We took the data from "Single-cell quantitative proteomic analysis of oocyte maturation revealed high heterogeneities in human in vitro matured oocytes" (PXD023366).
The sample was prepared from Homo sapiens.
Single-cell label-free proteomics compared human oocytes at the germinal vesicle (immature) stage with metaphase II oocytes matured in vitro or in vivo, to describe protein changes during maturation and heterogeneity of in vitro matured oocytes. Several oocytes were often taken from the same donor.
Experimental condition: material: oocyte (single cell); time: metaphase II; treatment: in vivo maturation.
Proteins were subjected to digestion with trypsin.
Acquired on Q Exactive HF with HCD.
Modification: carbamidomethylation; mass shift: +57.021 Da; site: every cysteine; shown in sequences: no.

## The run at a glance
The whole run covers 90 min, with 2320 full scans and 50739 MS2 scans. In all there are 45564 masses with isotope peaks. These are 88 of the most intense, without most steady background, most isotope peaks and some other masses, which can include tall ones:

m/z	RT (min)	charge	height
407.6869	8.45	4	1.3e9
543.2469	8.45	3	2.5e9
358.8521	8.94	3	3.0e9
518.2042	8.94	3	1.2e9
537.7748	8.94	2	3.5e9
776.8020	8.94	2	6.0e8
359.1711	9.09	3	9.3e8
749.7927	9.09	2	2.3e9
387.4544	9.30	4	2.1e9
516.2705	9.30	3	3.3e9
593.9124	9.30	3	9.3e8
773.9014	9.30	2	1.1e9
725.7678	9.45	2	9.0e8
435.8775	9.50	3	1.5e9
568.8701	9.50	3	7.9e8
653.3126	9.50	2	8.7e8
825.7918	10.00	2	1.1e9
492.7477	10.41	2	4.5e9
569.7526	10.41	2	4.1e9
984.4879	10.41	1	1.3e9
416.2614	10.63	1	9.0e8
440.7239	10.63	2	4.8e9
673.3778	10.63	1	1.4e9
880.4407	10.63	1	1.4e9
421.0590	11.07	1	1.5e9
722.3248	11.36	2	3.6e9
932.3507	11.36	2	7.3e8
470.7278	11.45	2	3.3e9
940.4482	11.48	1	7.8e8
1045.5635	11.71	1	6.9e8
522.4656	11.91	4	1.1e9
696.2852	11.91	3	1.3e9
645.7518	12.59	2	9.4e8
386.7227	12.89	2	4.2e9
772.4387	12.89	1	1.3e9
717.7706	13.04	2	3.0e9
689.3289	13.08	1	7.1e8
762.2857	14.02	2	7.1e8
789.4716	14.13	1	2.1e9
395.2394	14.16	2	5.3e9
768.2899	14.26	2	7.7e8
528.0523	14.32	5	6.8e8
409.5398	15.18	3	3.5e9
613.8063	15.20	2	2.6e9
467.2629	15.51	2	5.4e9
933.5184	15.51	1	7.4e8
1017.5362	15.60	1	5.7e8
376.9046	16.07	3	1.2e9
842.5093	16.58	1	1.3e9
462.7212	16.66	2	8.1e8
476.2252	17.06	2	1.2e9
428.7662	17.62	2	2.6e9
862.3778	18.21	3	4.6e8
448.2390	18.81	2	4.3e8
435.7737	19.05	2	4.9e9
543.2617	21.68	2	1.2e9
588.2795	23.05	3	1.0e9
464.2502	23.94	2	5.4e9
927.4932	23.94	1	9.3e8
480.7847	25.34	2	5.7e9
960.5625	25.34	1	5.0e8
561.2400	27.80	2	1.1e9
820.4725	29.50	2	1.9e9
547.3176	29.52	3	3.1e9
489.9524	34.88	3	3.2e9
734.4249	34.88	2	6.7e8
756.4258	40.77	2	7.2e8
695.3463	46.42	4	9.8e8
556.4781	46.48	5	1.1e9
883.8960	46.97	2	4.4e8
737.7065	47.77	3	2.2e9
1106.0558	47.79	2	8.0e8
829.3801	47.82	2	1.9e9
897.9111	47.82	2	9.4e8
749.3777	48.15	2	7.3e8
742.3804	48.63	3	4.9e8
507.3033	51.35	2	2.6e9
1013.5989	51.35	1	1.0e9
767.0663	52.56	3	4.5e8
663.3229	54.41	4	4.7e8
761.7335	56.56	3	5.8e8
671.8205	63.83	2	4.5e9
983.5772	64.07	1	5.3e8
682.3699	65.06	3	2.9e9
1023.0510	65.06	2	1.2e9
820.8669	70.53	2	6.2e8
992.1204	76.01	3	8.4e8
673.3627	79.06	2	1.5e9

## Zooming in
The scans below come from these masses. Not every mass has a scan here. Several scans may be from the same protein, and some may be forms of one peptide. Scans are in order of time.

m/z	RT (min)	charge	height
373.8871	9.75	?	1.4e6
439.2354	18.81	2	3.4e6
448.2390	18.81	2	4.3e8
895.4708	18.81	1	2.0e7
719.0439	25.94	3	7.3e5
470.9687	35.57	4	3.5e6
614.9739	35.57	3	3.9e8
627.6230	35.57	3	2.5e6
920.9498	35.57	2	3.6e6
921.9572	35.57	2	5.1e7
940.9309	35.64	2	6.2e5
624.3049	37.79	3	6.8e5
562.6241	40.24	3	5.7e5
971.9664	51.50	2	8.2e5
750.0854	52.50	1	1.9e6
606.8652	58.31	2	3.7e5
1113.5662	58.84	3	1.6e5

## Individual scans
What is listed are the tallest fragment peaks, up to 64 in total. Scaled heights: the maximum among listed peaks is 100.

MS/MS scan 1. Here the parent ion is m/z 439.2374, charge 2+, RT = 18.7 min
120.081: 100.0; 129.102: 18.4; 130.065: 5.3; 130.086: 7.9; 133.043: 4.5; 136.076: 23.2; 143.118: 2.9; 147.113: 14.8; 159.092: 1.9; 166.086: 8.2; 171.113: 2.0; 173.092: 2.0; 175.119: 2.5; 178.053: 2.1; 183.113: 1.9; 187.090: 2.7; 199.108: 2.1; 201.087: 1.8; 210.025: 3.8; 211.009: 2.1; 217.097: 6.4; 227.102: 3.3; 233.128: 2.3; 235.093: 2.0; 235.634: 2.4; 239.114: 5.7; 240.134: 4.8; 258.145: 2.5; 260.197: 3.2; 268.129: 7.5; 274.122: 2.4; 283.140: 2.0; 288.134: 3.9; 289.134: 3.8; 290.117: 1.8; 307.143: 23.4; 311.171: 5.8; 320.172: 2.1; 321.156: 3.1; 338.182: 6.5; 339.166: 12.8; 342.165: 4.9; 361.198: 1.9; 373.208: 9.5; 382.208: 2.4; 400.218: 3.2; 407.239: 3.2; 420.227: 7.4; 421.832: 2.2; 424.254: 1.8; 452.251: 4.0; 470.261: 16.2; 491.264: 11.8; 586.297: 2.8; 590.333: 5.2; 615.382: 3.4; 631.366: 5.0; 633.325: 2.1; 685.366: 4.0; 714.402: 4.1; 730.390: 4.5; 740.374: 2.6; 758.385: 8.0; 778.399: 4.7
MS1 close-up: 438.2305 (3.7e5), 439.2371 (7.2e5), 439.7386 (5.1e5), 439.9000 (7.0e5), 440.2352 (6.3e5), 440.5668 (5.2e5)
Peak identities:
mz,ion
120.081,immonium F
129.102,y(1)-H2O
130.086,y(1)-NH3
133.043,immonium C(cam)
143.118,internal-AV-CO
147.113,y(1)
171.113,internal-AV
217.097,b(2)
240.134,internal-S[Dehydrated]AV
274.122,internal-LC
288.134,b(3)
289.134,y(2)-H2O
290.117,y(2)-NH3
307.143,y(2)
311.171,internal-S[Dehydrated]AVA
420.227,y(3)
491.264,y(4)
590.333,y(5)
730.390,y(7)
Best match: FS[Dehydrated]AVALCK [good]
Protein: Ubiquitin carboxyl-terminal hydrolase isozyme L1 (UCHL1, P09936)

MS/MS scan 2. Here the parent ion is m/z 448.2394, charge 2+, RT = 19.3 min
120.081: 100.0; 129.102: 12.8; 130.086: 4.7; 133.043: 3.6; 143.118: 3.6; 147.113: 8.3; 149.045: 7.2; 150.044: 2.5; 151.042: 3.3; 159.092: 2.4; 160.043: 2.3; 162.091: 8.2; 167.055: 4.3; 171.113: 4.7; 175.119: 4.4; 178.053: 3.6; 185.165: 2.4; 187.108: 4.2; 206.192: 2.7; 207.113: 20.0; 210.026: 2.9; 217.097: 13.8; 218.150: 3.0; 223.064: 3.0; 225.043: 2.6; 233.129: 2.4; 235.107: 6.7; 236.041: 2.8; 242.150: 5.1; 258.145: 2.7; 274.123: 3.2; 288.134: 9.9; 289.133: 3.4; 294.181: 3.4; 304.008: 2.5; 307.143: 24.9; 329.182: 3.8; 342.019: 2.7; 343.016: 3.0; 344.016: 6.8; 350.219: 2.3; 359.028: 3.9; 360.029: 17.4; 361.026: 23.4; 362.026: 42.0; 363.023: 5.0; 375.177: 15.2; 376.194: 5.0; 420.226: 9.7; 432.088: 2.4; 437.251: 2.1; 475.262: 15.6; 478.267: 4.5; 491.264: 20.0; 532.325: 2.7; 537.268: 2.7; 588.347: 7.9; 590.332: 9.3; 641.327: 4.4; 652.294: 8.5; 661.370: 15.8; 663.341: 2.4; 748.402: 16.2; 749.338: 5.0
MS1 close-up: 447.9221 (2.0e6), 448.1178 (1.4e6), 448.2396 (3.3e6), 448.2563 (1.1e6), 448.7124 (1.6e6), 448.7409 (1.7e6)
Against scan 1, this peptide measures about 18.00 Da heavier. Shared peaks include that scan's y(1), y(2), y(3), y(4) and y(5). Shifted by that mass: scan 1's b(2) to 235.107, y(7) to 748.402.
Peak identities:
mz,ion
120.081,immonium F
129.102,y(1)-H2O
130.086,y(1)-NH3
133.043,immonium C(cam)
143.118,internal-AV-CO
147.113,y(1)
171.113,internal-AV
207.113,a(2)
217.097,b(2)-H2O
235.107,b(2)
242.150,internal-AVA
258.145,internal-SAV
274.123,internal-LC
288.134,b(3)-H2O
289.133,y(2)-H2O
307.143,y(2)
329.182,internal-SAVA
420.226,y(3)
491.264,y(4)
590.332,y(5)
661.370,y(6)
748.402,y(7)
Best match: FSAVALCK [firm]
Protein: Ubiquitin carboxyl-terminal hydrolase isozyme L1 (UCHL1, P09936)

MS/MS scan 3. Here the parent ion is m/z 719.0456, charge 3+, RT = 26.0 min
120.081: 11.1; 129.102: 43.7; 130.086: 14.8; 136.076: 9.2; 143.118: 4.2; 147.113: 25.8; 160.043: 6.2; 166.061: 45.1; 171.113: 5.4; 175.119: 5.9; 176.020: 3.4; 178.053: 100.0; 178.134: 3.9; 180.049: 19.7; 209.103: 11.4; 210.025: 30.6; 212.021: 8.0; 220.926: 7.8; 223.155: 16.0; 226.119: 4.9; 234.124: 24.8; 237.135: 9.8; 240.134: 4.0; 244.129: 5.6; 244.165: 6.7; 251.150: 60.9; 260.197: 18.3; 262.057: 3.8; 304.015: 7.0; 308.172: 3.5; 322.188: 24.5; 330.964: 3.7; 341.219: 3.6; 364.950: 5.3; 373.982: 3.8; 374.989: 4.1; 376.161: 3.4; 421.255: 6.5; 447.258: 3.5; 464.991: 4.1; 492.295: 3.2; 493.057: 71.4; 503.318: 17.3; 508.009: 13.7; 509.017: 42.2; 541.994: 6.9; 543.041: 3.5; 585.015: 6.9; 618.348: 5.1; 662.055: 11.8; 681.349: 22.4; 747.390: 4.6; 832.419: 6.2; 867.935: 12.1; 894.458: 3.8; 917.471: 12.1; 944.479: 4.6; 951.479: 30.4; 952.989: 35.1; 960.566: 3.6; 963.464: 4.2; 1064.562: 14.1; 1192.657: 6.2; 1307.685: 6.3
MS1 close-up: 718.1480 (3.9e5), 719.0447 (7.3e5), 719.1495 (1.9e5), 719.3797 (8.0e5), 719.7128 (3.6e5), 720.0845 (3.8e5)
Peak identities:
mz,ion
120.081,immonium F
129.102,y(1)-H2O
130.086,y(1)-NH3
147.113,y(1)
223.155,a(2)
226.119,internal-GSV-H2O
244.129,internal-GSV
251.150,b(2)
260.197,y(2)
308.172,internal-HAV
322.188,b(3)
421.255,b(4)
492.295,b(5)
503.318,y(5)
618.348,y(6)
681.349,y(19)^3+
747.390,y(7)
832.419,y(15)^2+
867.935,y(16)^2+
894.458,y(8)
917.471,y(17)^2+
944.479,y(18)-NH3^2+
951.479,y(9)
952.989,y(18)^2+
963.464,b(9)
1064.562,y(10)
1192.657,y(11)
1307.685,y(12)
Best match: IHAVANNQDKLGFEDGSVLK [firm]
Protein: Ubiquitin carboxyl-terminal hydrolase isozyme L1 (UCHL1, P09936)

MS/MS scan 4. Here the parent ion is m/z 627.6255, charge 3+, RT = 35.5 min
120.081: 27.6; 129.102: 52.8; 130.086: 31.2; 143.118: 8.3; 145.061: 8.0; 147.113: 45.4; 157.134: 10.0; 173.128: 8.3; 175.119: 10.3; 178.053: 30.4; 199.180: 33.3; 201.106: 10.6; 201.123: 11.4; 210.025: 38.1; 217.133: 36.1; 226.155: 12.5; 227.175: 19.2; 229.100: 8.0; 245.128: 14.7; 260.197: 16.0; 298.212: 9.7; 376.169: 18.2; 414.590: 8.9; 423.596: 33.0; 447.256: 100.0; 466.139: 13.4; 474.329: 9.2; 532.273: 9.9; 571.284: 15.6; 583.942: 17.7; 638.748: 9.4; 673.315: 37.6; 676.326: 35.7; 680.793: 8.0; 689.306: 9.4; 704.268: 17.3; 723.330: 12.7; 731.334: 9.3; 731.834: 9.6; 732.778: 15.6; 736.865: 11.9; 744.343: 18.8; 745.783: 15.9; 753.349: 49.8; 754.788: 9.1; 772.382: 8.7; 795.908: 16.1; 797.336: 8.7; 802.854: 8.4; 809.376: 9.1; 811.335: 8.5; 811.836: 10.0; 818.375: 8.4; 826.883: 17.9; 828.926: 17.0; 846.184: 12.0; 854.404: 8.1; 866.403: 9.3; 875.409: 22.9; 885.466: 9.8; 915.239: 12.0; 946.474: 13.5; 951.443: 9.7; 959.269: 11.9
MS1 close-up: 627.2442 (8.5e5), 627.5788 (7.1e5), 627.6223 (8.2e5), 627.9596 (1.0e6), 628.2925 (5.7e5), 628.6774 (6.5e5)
Peak identities:
mz,ion
120.081,immonium F
129.102,y(1)-H2O
130.086,y(1)-NH3
147.113,y(1)
201.106,a(2)
229.100,b(2)
260.197,y(2)
376.169,b(3)
474.329,y(4)
583.942,y(16)^3+
704.268,b(13)^2+
744.343,y(14)-H2O^2+
745.783,b(14)-H2O^2+
753.349,y(14)^2+
754.788,b(14)^2+
811.335,b(15)^2+
811.836,b(15)^2+ isotope
818.375,y(15)-NH3^2+
826.883,y(15)^2+
866.403,y(16)-H2O^2+
875.409,y(16)^2+
951.443,b(9)
Best match: MPFPVNHGASSEDTLLK, carrying a potassium ion in place of a proton (+37.956 Da) at an undetermined site [good]
Protein: Ubiquitin carboxyl-terminal hydrolase isozyme L1 (UCHL1, P09936)

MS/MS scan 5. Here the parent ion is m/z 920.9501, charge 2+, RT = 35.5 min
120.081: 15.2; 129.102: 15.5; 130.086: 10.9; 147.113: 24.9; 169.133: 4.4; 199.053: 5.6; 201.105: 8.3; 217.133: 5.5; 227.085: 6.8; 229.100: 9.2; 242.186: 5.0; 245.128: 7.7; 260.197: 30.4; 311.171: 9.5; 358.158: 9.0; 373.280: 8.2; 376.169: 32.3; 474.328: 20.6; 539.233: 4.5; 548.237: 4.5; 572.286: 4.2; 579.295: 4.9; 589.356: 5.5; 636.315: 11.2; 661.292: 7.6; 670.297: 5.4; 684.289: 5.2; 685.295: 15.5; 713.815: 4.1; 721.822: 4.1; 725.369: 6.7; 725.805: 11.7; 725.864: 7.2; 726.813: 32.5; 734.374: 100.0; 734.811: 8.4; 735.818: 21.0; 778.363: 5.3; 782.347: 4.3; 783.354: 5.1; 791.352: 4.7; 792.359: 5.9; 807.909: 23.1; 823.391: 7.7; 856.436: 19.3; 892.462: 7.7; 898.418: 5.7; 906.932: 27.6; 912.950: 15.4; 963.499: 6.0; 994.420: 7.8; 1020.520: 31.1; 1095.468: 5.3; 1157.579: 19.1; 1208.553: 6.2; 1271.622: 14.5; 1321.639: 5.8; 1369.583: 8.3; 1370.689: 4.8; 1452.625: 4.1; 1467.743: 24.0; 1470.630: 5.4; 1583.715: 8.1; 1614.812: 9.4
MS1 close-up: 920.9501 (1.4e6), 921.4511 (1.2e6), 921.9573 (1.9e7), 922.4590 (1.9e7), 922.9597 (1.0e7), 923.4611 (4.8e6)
Peak identities: none
Best match: unassigned

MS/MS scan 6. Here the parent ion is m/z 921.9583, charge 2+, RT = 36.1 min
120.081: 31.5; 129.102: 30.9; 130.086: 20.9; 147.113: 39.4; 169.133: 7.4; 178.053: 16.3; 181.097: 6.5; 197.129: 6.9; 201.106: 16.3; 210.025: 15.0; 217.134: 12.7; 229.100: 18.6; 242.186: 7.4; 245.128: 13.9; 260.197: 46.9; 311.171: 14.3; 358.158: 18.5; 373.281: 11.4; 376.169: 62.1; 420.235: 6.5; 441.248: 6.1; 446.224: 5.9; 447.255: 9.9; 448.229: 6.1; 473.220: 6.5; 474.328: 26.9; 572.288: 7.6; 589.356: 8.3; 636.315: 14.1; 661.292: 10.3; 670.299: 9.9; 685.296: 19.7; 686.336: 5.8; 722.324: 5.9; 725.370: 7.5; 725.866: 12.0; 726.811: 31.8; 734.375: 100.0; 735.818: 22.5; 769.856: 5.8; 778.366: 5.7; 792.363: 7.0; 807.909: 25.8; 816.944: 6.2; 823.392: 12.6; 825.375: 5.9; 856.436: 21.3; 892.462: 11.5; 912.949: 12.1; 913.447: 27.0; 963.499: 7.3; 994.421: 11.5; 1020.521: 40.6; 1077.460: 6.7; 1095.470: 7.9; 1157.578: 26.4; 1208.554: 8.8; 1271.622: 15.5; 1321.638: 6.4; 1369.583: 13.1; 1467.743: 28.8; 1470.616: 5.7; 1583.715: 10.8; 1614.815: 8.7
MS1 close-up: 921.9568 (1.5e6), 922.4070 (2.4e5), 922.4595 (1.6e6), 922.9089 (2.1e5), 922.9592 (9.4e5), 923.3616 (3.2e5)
Against scan 4, the neutral mass is about 37.95 Da lighter. The peaks in common include scan 4's b(2), b(3), y(1), y(2) and y(4). Moved by the same mass, divided by the ion's charge: scan 4's b(13)^2+ to 685.296, b(14)^2+ to 735.818, b(15)^2+ to 792.363, y(14)^2+ to 734.375, y(15)^2+ to 807.909.
Peak identities:
mz,ion
120.081,immonium F
129.102,y(1)-H2O
130.086,y(1)-NH3
147.113,y(1)
169.133,internal-PV-CO
197.129,internal-PV
201.106,a(2)
217.134,internal-PF-CO
229.100,b(2)
242.186,y(2)-H2O
245.128,internal-PF
260.197,y(2)
311.171,internal-PVN
358.158,b(3)-H2O
373.281,y(3)
376.169,b(3)
441.248,internal-PFPV
448.229,internal-PVNH
473.220,b(4)
474.328,y(4)
572.288,b(5)
589.356,y(5)
636.315,y(12)^2+
685.296,b(13)^2+
686.336,b(6)
725.370,y(14)-H2O^2+
725.866,y(14)-NH3^2+
726.811,b(14)-H2O^2+
734.375,y(14)^2+
735.818,b(14)^2+
792.363,b(15)^2+
807.909,y(15)^2+
823.392,b(7)
856.436,y(16)^2+
892.462,y(8)
912.949,parent-H2O^2+
913.447,parent-NH3^2+
963.499,y(9)
1020.521,y(10)
1157.578,y(11)
1271.622,y(12)
1369.583,b(13)
1467.743,y(14)
1583.715,b(15)
1614.815,y(15)
Best match: MPFPVNHGASSEDTLLK [firm]
Protein: Ubiquitin carboxyl-terminal hydrolase isozyme L1 (UCHL1, P09936)

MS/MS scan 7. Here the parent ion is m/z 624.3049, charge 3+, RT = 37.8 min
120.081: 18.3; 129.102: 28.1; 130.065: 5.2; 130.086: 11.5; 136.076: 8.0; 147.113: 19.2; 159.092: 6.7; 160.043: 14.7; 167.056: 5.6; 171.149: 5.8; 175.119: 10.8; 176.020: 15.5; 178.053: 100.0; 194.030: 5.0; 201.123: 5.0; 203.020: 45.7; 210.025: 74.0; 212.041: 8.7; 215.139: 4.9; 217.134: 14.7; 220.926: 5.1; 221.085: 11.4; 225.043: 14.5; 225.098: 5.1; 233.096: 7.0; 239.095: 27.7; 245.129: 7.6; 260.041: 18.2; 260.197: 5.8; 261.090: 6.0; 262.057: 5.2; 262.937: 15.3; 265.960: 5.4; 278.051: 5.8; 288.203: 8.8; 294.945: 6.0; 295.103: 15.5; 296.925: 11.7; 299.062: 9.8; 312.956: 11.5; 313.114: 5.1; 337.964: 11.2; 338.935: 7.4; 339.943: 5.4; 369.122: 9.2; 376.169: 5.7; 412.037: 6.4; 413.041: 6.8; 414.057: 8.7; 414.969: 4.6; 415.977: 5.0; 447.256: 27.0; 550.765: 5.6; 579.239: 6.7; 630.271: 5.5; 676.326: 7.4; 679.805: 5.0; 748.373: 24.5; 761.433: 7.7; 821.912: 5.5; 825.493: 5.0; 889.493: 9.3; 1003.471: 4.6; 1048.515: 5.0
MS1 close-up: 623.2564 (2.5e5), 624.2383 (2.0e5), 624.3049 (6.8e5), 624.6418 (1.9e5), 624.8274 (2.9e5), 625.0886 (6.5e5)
Peak identities:
mz,ion
120.081,immonium F
129.102,y(1)-H2O
130.086,y(1)-NH3
147.113,y(1)
260.197,y(2)
376.169,b(3)
748.373,y(14)^2+
821.912,y(15)^2+
1048.515,y(10)
Best match: MPFPVNHGAS[Formyl]SEDTLLK [speculative]; MPFPVNHGASS[Formyl]EDTLLK [speculative]; MPFPVNHGASSEDT[Formyl]LLK [speculative]
The fragments leave the site open.
Protein: Ubiquitin carboxyl-terminal hydrolase isozyme L1 (UCHL1, P09936), if the peptide is right

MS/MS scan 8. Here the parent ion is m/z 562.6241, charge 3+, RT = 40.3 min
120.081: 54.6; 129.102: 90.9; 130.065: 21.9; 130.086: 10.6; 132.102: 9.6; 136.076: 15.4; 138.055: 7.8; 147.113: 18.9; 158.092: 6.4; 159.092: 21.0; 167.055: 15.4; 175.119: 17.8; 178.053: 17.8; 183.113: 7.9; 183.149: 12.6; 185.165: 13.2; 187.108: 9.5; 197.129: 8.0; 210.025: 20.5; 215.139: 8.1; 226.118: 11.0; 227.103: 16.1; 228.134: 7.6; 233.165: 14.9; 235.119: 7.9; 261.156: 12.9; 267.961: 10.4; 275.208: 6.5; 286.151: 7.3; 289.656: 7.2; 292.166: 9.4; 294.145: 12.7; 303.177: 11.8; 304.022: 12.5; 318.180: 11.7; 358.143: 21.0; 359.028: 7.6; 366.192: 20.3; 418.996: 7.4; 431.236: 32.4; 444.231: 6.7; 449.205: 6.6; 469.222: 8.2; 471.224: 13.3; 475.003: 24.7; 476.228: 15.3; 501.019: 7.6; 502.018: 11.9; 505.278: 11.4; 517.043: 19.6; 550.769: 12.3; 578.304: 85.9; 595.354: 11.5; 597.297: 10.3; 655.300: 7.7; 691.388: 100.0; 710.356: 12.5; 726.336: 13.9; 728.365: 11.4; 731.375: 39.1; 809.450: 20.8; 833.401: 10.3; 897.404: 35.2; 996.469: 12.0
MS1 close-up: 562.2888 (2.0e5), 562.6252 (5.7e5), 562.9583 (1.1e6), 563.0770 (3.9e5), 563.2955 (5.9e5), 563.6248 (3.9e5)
Peak identities:
mz,ion
129.102,y(1)-H2O
130.086,y(1)-NH3
147.113,y(1)
215.139,a(2)
261.156,y(2)
366.192,y(6)^2+
505.278,y(4)
710.356,b(6)-H2O
728.365,b(6)
731.375,y(6)
Best match: Q[Deamidated]LKPMEINPEMLNK [fair]
Protein: Ubiquitin carboxyl-terminal hydrolase isozyme L1 (UCHL1, P09936), if the peptide is right

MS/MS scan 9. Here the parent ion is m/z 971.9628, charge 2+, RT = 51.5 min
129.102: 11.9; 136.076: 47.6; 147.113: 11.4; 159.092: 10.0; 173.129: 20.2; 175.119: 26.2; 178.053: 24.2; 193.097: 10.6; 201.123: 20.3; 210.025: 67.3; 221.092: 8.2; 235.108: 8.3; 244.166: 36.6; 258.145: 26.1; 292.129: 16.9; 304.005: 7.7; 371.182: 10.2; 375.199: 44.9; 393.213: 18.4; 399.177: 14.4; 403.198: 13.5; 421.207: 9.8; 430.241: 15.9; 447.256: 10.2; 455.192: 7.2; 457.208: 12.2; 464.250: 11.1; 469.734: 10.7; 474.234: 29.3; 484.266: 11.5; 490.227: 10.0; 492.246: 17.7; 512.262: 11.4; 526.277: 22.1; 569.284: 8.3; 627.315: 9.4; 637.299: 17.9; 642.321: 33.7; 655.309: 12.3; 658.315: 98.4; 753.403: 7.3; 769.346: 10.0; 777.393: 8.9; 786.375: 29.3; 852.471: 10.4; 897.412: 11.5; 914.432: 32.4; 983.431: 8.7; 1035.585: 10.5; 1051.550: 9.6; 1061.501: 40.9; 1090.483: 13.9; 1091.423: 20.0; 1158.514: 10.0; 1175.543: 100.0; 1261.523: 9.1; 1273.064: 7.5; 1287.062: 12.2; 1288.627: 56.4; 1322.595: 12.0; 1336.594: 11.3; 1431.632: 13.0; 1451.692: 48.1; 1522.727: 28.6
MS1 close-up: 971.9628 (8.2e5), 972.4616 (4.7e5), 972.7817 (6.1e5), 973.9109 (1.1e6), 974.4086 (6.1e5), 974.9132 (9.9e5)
Peak identities:
mz,ion
136.076,immonium Y
173.129,a(2)
175.119,y(1)
193.097,internal-GY-CO
201.123,b(2)
221.092,internal-GY
235.108,internal-YA
258.145,b(3)
292.129,internal-GYA
375.199,y(3)
393.213,a(4)
403.198,b(4)-H2O
421.207,b(4)
455.192,internal-GYAY
464.250,a(5)
474.234,b(5)-H2O
490.227,y(4)
492.246,b(5)
627.315,a(6)
637.299,b(6)-H2O
655.309,b(6)
658.315,y(6)
769.346,y(7)-NH3
786.375,y(7)
897.412,y(8)-NH3
914.432,y(8)
1061.501,y(9)
1158.514,y(10)-NH3
1175.543,y(10)
1288.627,y(11)
1451.692,y(12)
1522.727,y(13)
Best match: SLGYAYINFQQPADAER [good]
Protein: Polyadenylate-binding protein 1-like (PABPC1L, Q4VXU2)

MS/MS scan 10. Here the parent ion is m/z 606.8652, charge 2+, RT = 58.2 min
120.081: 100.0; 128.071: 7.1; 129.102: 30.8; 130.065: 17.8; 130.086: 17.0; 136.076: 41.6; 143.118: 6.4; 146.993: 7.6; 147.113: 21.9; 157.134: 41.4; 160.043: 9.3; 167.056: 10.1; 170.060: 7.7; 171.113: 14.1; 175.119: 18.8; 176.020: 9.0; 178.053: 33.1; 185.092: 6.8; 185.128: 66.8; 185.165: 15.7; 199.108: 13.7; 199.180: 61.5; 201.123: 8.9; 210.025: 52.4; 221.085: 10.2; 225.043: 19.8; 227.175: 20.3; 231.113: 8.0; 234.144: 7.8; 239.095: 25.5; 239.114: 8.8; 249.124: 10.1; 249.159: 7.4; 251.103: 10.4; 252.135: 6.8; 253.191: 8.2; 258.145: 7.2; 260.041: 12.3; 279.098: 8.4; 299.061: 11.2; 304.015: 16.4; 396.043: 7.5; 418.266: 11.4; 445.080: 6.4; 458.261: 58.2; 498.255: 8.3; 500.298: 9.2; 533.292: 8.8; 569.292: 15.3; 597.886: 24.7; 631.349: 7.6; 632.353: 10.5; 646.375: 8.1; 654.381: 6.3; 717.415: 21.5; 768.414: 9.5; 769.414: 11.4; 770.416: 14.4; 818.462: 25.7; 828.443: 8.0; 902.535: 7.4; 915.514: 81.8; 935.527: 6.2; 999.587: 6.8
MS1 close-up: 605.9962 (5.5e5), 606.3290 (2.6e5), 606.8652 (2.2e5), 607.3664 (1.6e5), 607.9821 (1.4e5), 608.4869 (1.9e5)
Peak identities:
mz,ion
129.102,y(1)-H2O
130.086,y(1)-NH3
147.113,y(1)
157.134,a(2)
185.128,b(2)
234.144,y(2)
418.266,y(4)
458.261,y(9)^2+
498.255,internal-PTALD
533.292,y(5)
569.292,internal-PTALDA
646.375,y(6)
717.415,y(7)
818.462,y(8)
915.514,y(9)
Best match: ALIPTALDALSK [fair]; ALLPTALDALSK [speculative]
Leucine and isoleucine cannot be told apart here.
Protein: Ubiquitin carboxyl-terminal hydrolase 9X (USP9X, Q93008) (or a close relative)

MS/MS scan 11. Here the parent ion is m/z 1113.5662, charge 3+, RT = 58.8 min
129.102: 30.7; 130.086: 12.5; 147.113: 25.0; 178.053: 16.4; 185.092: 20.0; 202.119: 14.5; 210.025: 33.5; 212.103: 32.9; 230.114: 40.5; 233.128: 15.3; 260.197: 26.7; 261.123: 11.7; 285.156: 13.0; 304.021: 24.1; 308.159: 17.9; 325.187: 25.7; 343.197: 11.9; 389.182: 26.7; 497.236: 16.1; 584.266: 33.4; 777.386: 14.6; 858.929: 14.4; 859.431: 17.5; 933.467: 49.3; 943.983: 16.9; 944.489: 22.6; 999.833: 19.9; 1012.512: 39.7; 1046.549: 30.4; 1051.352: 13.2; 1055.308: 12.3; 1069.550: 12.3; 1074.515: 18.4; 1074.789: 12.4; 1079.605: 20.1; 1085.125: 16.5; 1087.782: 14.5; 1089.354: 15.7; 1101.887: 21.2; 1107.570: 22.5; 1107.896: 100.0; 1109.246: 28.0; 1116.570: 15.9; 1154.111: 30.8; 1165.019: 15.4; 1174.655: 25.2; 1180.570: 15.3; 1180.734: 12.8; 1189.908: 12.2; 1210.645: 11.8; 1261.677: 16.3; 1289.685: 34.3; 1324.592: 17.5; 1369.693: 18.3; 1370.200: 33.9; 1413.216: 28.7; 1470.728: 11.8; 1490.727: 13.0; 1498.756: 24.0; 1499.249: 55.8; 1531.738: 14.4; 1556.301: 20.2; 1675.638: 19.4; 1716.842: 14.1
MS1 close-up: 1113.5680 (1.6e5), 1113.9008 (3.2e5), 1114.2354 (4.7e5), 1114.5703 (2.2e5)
Peak identities:
mz,ion
129.102,y(1)-H2O
130.086,y(1)-NH3
147.113,y(1)
202.119,a(2)
212.103,b(2)-H2O
230.114,b(2)
260.197,y(2)
285.156,internal-IGN
325.187,b(3)-H2O
343.197,b(3)
497.236,b(5)-NH3
584.266,b(6)-NH3
858.929,y(16)^2+
859.431,y(8)-NH3
933.467,y(9)
943.983,y(18)^2+
944.489,y(18)^2+ isotope
1012.512,y(19)^2+
1046.549,y(10)
1074.515,b(21)-NH3^2+
1107.570,parent-H2O^3+
1107.896,parent-NH3^3+
1154.111,y(22)^2+
1174.655,y(11)
1210.645,y(23)^2+
1289.685,y(12)
1369.693,y(26)^2+
1370.200,b(26)^2+
1413.216,y(27)^2+
1490.727,b(29)^2+
1498.756,y(29)^2+
1499.249,y(29)^2+ isotope
1531.738,b(30)-NH3^2+
1716.842,y(16)
Best match: QTIGNSCGTIGLIHAVANNQDKLGFEDGS[Dehydrated]VLK [speculative]; QTIGNSCGTIGLIHAVANNQDKLGFED[Dehydrated]GSVLK [speculative]; QTIGNSCGTIGLIHAVANNQDKLGFE[Dehydrated]DGSVLK [speculative]
The fragments leave the site open.
Protein: Ubiquitin carboxyl-terminal hydrolase isozyme L1 (UCHL1, P09936)

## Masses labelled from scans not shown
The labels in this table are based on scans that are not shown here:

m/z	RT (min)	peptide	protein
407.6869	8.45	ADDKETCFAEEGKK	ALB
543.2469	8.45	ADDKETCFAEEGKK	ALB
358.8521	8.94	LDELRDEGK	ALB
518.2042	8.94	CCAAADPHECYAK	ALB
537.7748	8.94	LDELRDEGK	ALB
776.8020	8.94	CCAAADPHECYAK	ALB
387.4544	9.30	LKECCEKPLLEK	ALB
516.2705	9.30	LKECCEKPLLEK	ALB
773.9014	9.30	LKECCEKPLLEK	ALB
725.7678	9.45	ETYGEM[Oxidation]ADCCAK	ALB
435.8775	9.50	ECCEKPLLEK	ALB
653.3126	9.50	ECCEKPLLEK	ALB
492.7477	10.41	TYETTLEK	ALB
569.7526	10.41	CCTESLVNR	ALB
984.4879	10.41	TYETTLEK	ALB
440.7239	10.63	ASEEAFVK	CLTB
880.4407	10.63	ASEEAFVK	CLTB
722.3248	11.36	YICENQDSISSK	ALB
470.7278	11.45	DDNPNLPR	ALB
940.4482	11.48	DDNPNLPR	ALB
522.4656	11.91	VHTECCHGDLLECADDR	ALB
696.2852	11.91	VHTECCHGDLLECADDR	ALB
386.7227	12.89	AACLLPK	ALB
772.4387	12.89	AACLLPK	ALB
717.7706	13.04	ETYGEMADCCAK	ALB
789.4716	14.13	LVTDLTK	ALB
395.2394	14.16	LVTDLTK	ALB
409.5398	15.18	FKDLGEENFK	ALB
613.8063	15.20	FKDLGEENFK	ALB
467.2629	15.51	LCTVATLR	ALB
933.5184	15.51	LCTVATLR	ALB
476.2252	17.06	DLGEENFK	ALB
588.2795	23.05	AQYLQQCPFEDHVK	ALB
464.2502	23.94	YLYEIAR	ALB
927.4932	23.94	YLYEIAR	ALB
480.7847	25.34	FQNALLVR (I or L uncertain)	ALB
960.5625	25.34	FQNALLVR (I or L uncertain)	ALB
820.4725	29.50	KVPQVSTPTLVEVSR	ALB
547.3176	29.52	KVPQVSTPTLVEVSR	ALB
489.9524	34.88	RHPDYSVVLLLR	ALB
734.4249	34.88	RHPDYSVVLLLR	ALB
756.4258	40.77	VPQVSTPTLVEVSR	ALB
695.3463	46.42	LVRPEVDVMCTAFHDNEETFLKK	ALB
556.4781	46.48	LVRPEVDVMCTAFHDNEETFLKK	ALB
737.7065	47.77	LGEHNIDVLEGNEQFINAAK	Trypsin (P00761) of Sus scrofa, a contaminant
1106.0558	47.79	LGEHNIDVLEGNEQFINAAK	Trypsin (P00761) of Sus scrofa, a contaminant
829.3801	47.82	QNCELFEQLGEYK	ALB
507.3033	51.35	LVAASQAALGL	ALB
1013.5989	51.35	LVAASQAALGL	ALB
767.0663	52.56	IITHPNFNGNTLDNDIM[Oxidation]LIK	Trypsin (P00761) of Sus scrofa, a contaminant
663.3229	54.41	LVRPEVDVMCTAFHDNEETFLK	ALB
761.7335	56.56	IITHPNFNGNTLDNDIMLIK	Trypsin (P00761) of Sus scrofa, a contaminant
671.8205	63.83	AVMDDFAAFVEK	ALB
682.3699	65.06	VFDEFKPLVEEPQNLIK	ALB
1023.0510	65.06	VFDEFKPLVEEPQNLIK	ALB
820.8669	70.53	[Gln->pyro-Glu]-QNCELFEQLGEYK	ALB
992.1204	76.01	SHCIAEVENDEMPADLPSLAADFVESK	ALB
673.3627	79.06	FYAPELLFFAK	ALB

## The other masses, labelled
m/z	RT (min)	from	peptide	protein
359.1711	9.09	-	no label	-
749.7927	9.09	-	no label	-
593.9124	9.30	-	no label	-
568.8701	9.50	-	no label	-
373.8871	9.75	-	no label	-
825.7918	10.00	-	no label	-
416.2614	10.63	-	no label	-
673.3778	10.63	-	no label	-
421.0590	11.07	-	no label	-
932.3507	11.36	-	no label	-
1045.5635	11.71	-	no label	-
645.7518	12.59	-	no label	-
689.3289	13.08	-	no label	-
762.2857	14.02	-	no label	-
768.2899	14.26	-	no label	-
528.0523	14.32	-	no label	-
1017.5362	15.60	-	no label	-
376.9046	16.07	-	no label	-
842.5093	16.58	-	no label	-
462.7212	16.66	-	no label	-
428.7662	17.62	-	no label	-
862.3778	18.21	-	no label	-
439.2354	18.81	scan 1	FS[Dehydrated]AVALCK	UCHL1
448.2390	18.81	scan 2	FSAVALCK	UCHL1
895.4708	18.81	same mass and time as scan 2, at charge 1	FSAVALCK	UCHL1
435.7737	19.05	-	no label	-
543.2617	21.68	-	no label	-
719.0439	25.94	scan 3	IHAVANNQDKLGFEDGSVLK	UCHL1
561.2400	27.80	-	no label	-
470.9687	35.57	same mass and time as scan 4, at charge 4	MPFPVNHGASSEDTLLK + a potassium ion in place of a proton (+37.956 Da) (site open)	UCHL1
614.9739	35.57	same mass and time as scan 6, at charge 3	MPFPVNHGASSEDTLLK	UCHL1
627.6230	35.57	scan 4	MPFPVNHGASSEDTLLK and a potassium ion in place of a proton (+37.956 Da), position not fixed by the fragments	UCHL1
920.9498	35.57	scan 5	no label	-
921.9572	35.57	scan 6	MPFPVNHGASSEDTLLK	UCHL1
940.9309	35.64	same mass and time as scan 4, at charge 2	MPFPVNHGASSEDTLLK and a potassium ion in place of a proton (+37.956 Da), position not fixed by the fragments	UCHL1
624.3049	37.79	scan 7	MPFPVNHGAS[Formyl]SEDTLLK (only a guess)	UCHL1, if the peptide is right
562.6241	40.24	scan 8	Q[Deamidated]LKPMEINPEMLNK (uncertain)	UCHL1, if the peptide is right
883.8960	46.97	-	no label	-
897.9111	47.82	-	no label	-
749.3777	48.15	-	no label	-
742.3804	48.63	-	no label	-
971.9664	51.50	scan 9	SLGYAYINFQQPADAER	PABPC1L
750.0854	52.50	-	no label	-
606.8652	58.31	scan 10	ALIPTALDALSK (I or L uncertain)	USP9X (or a close relative)
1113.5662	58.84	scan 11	QTIGNSCGTIGLIHAVANNQDKLGFEDGS[Dehydrated]VLK (site uncertain)	UCHL1
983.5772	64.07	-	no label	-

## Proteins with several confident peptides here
- Scans 1, 2, 3, 4, 6 and 11: 4 peptides of Ubiquitin carboxyl-terminal hydrolase isozyme L1 (UCHL1, P09936). These scans cover residues 84-115, 179-195 and 214-221 of its 223 residues. Scans 7 and 8 may belong here too.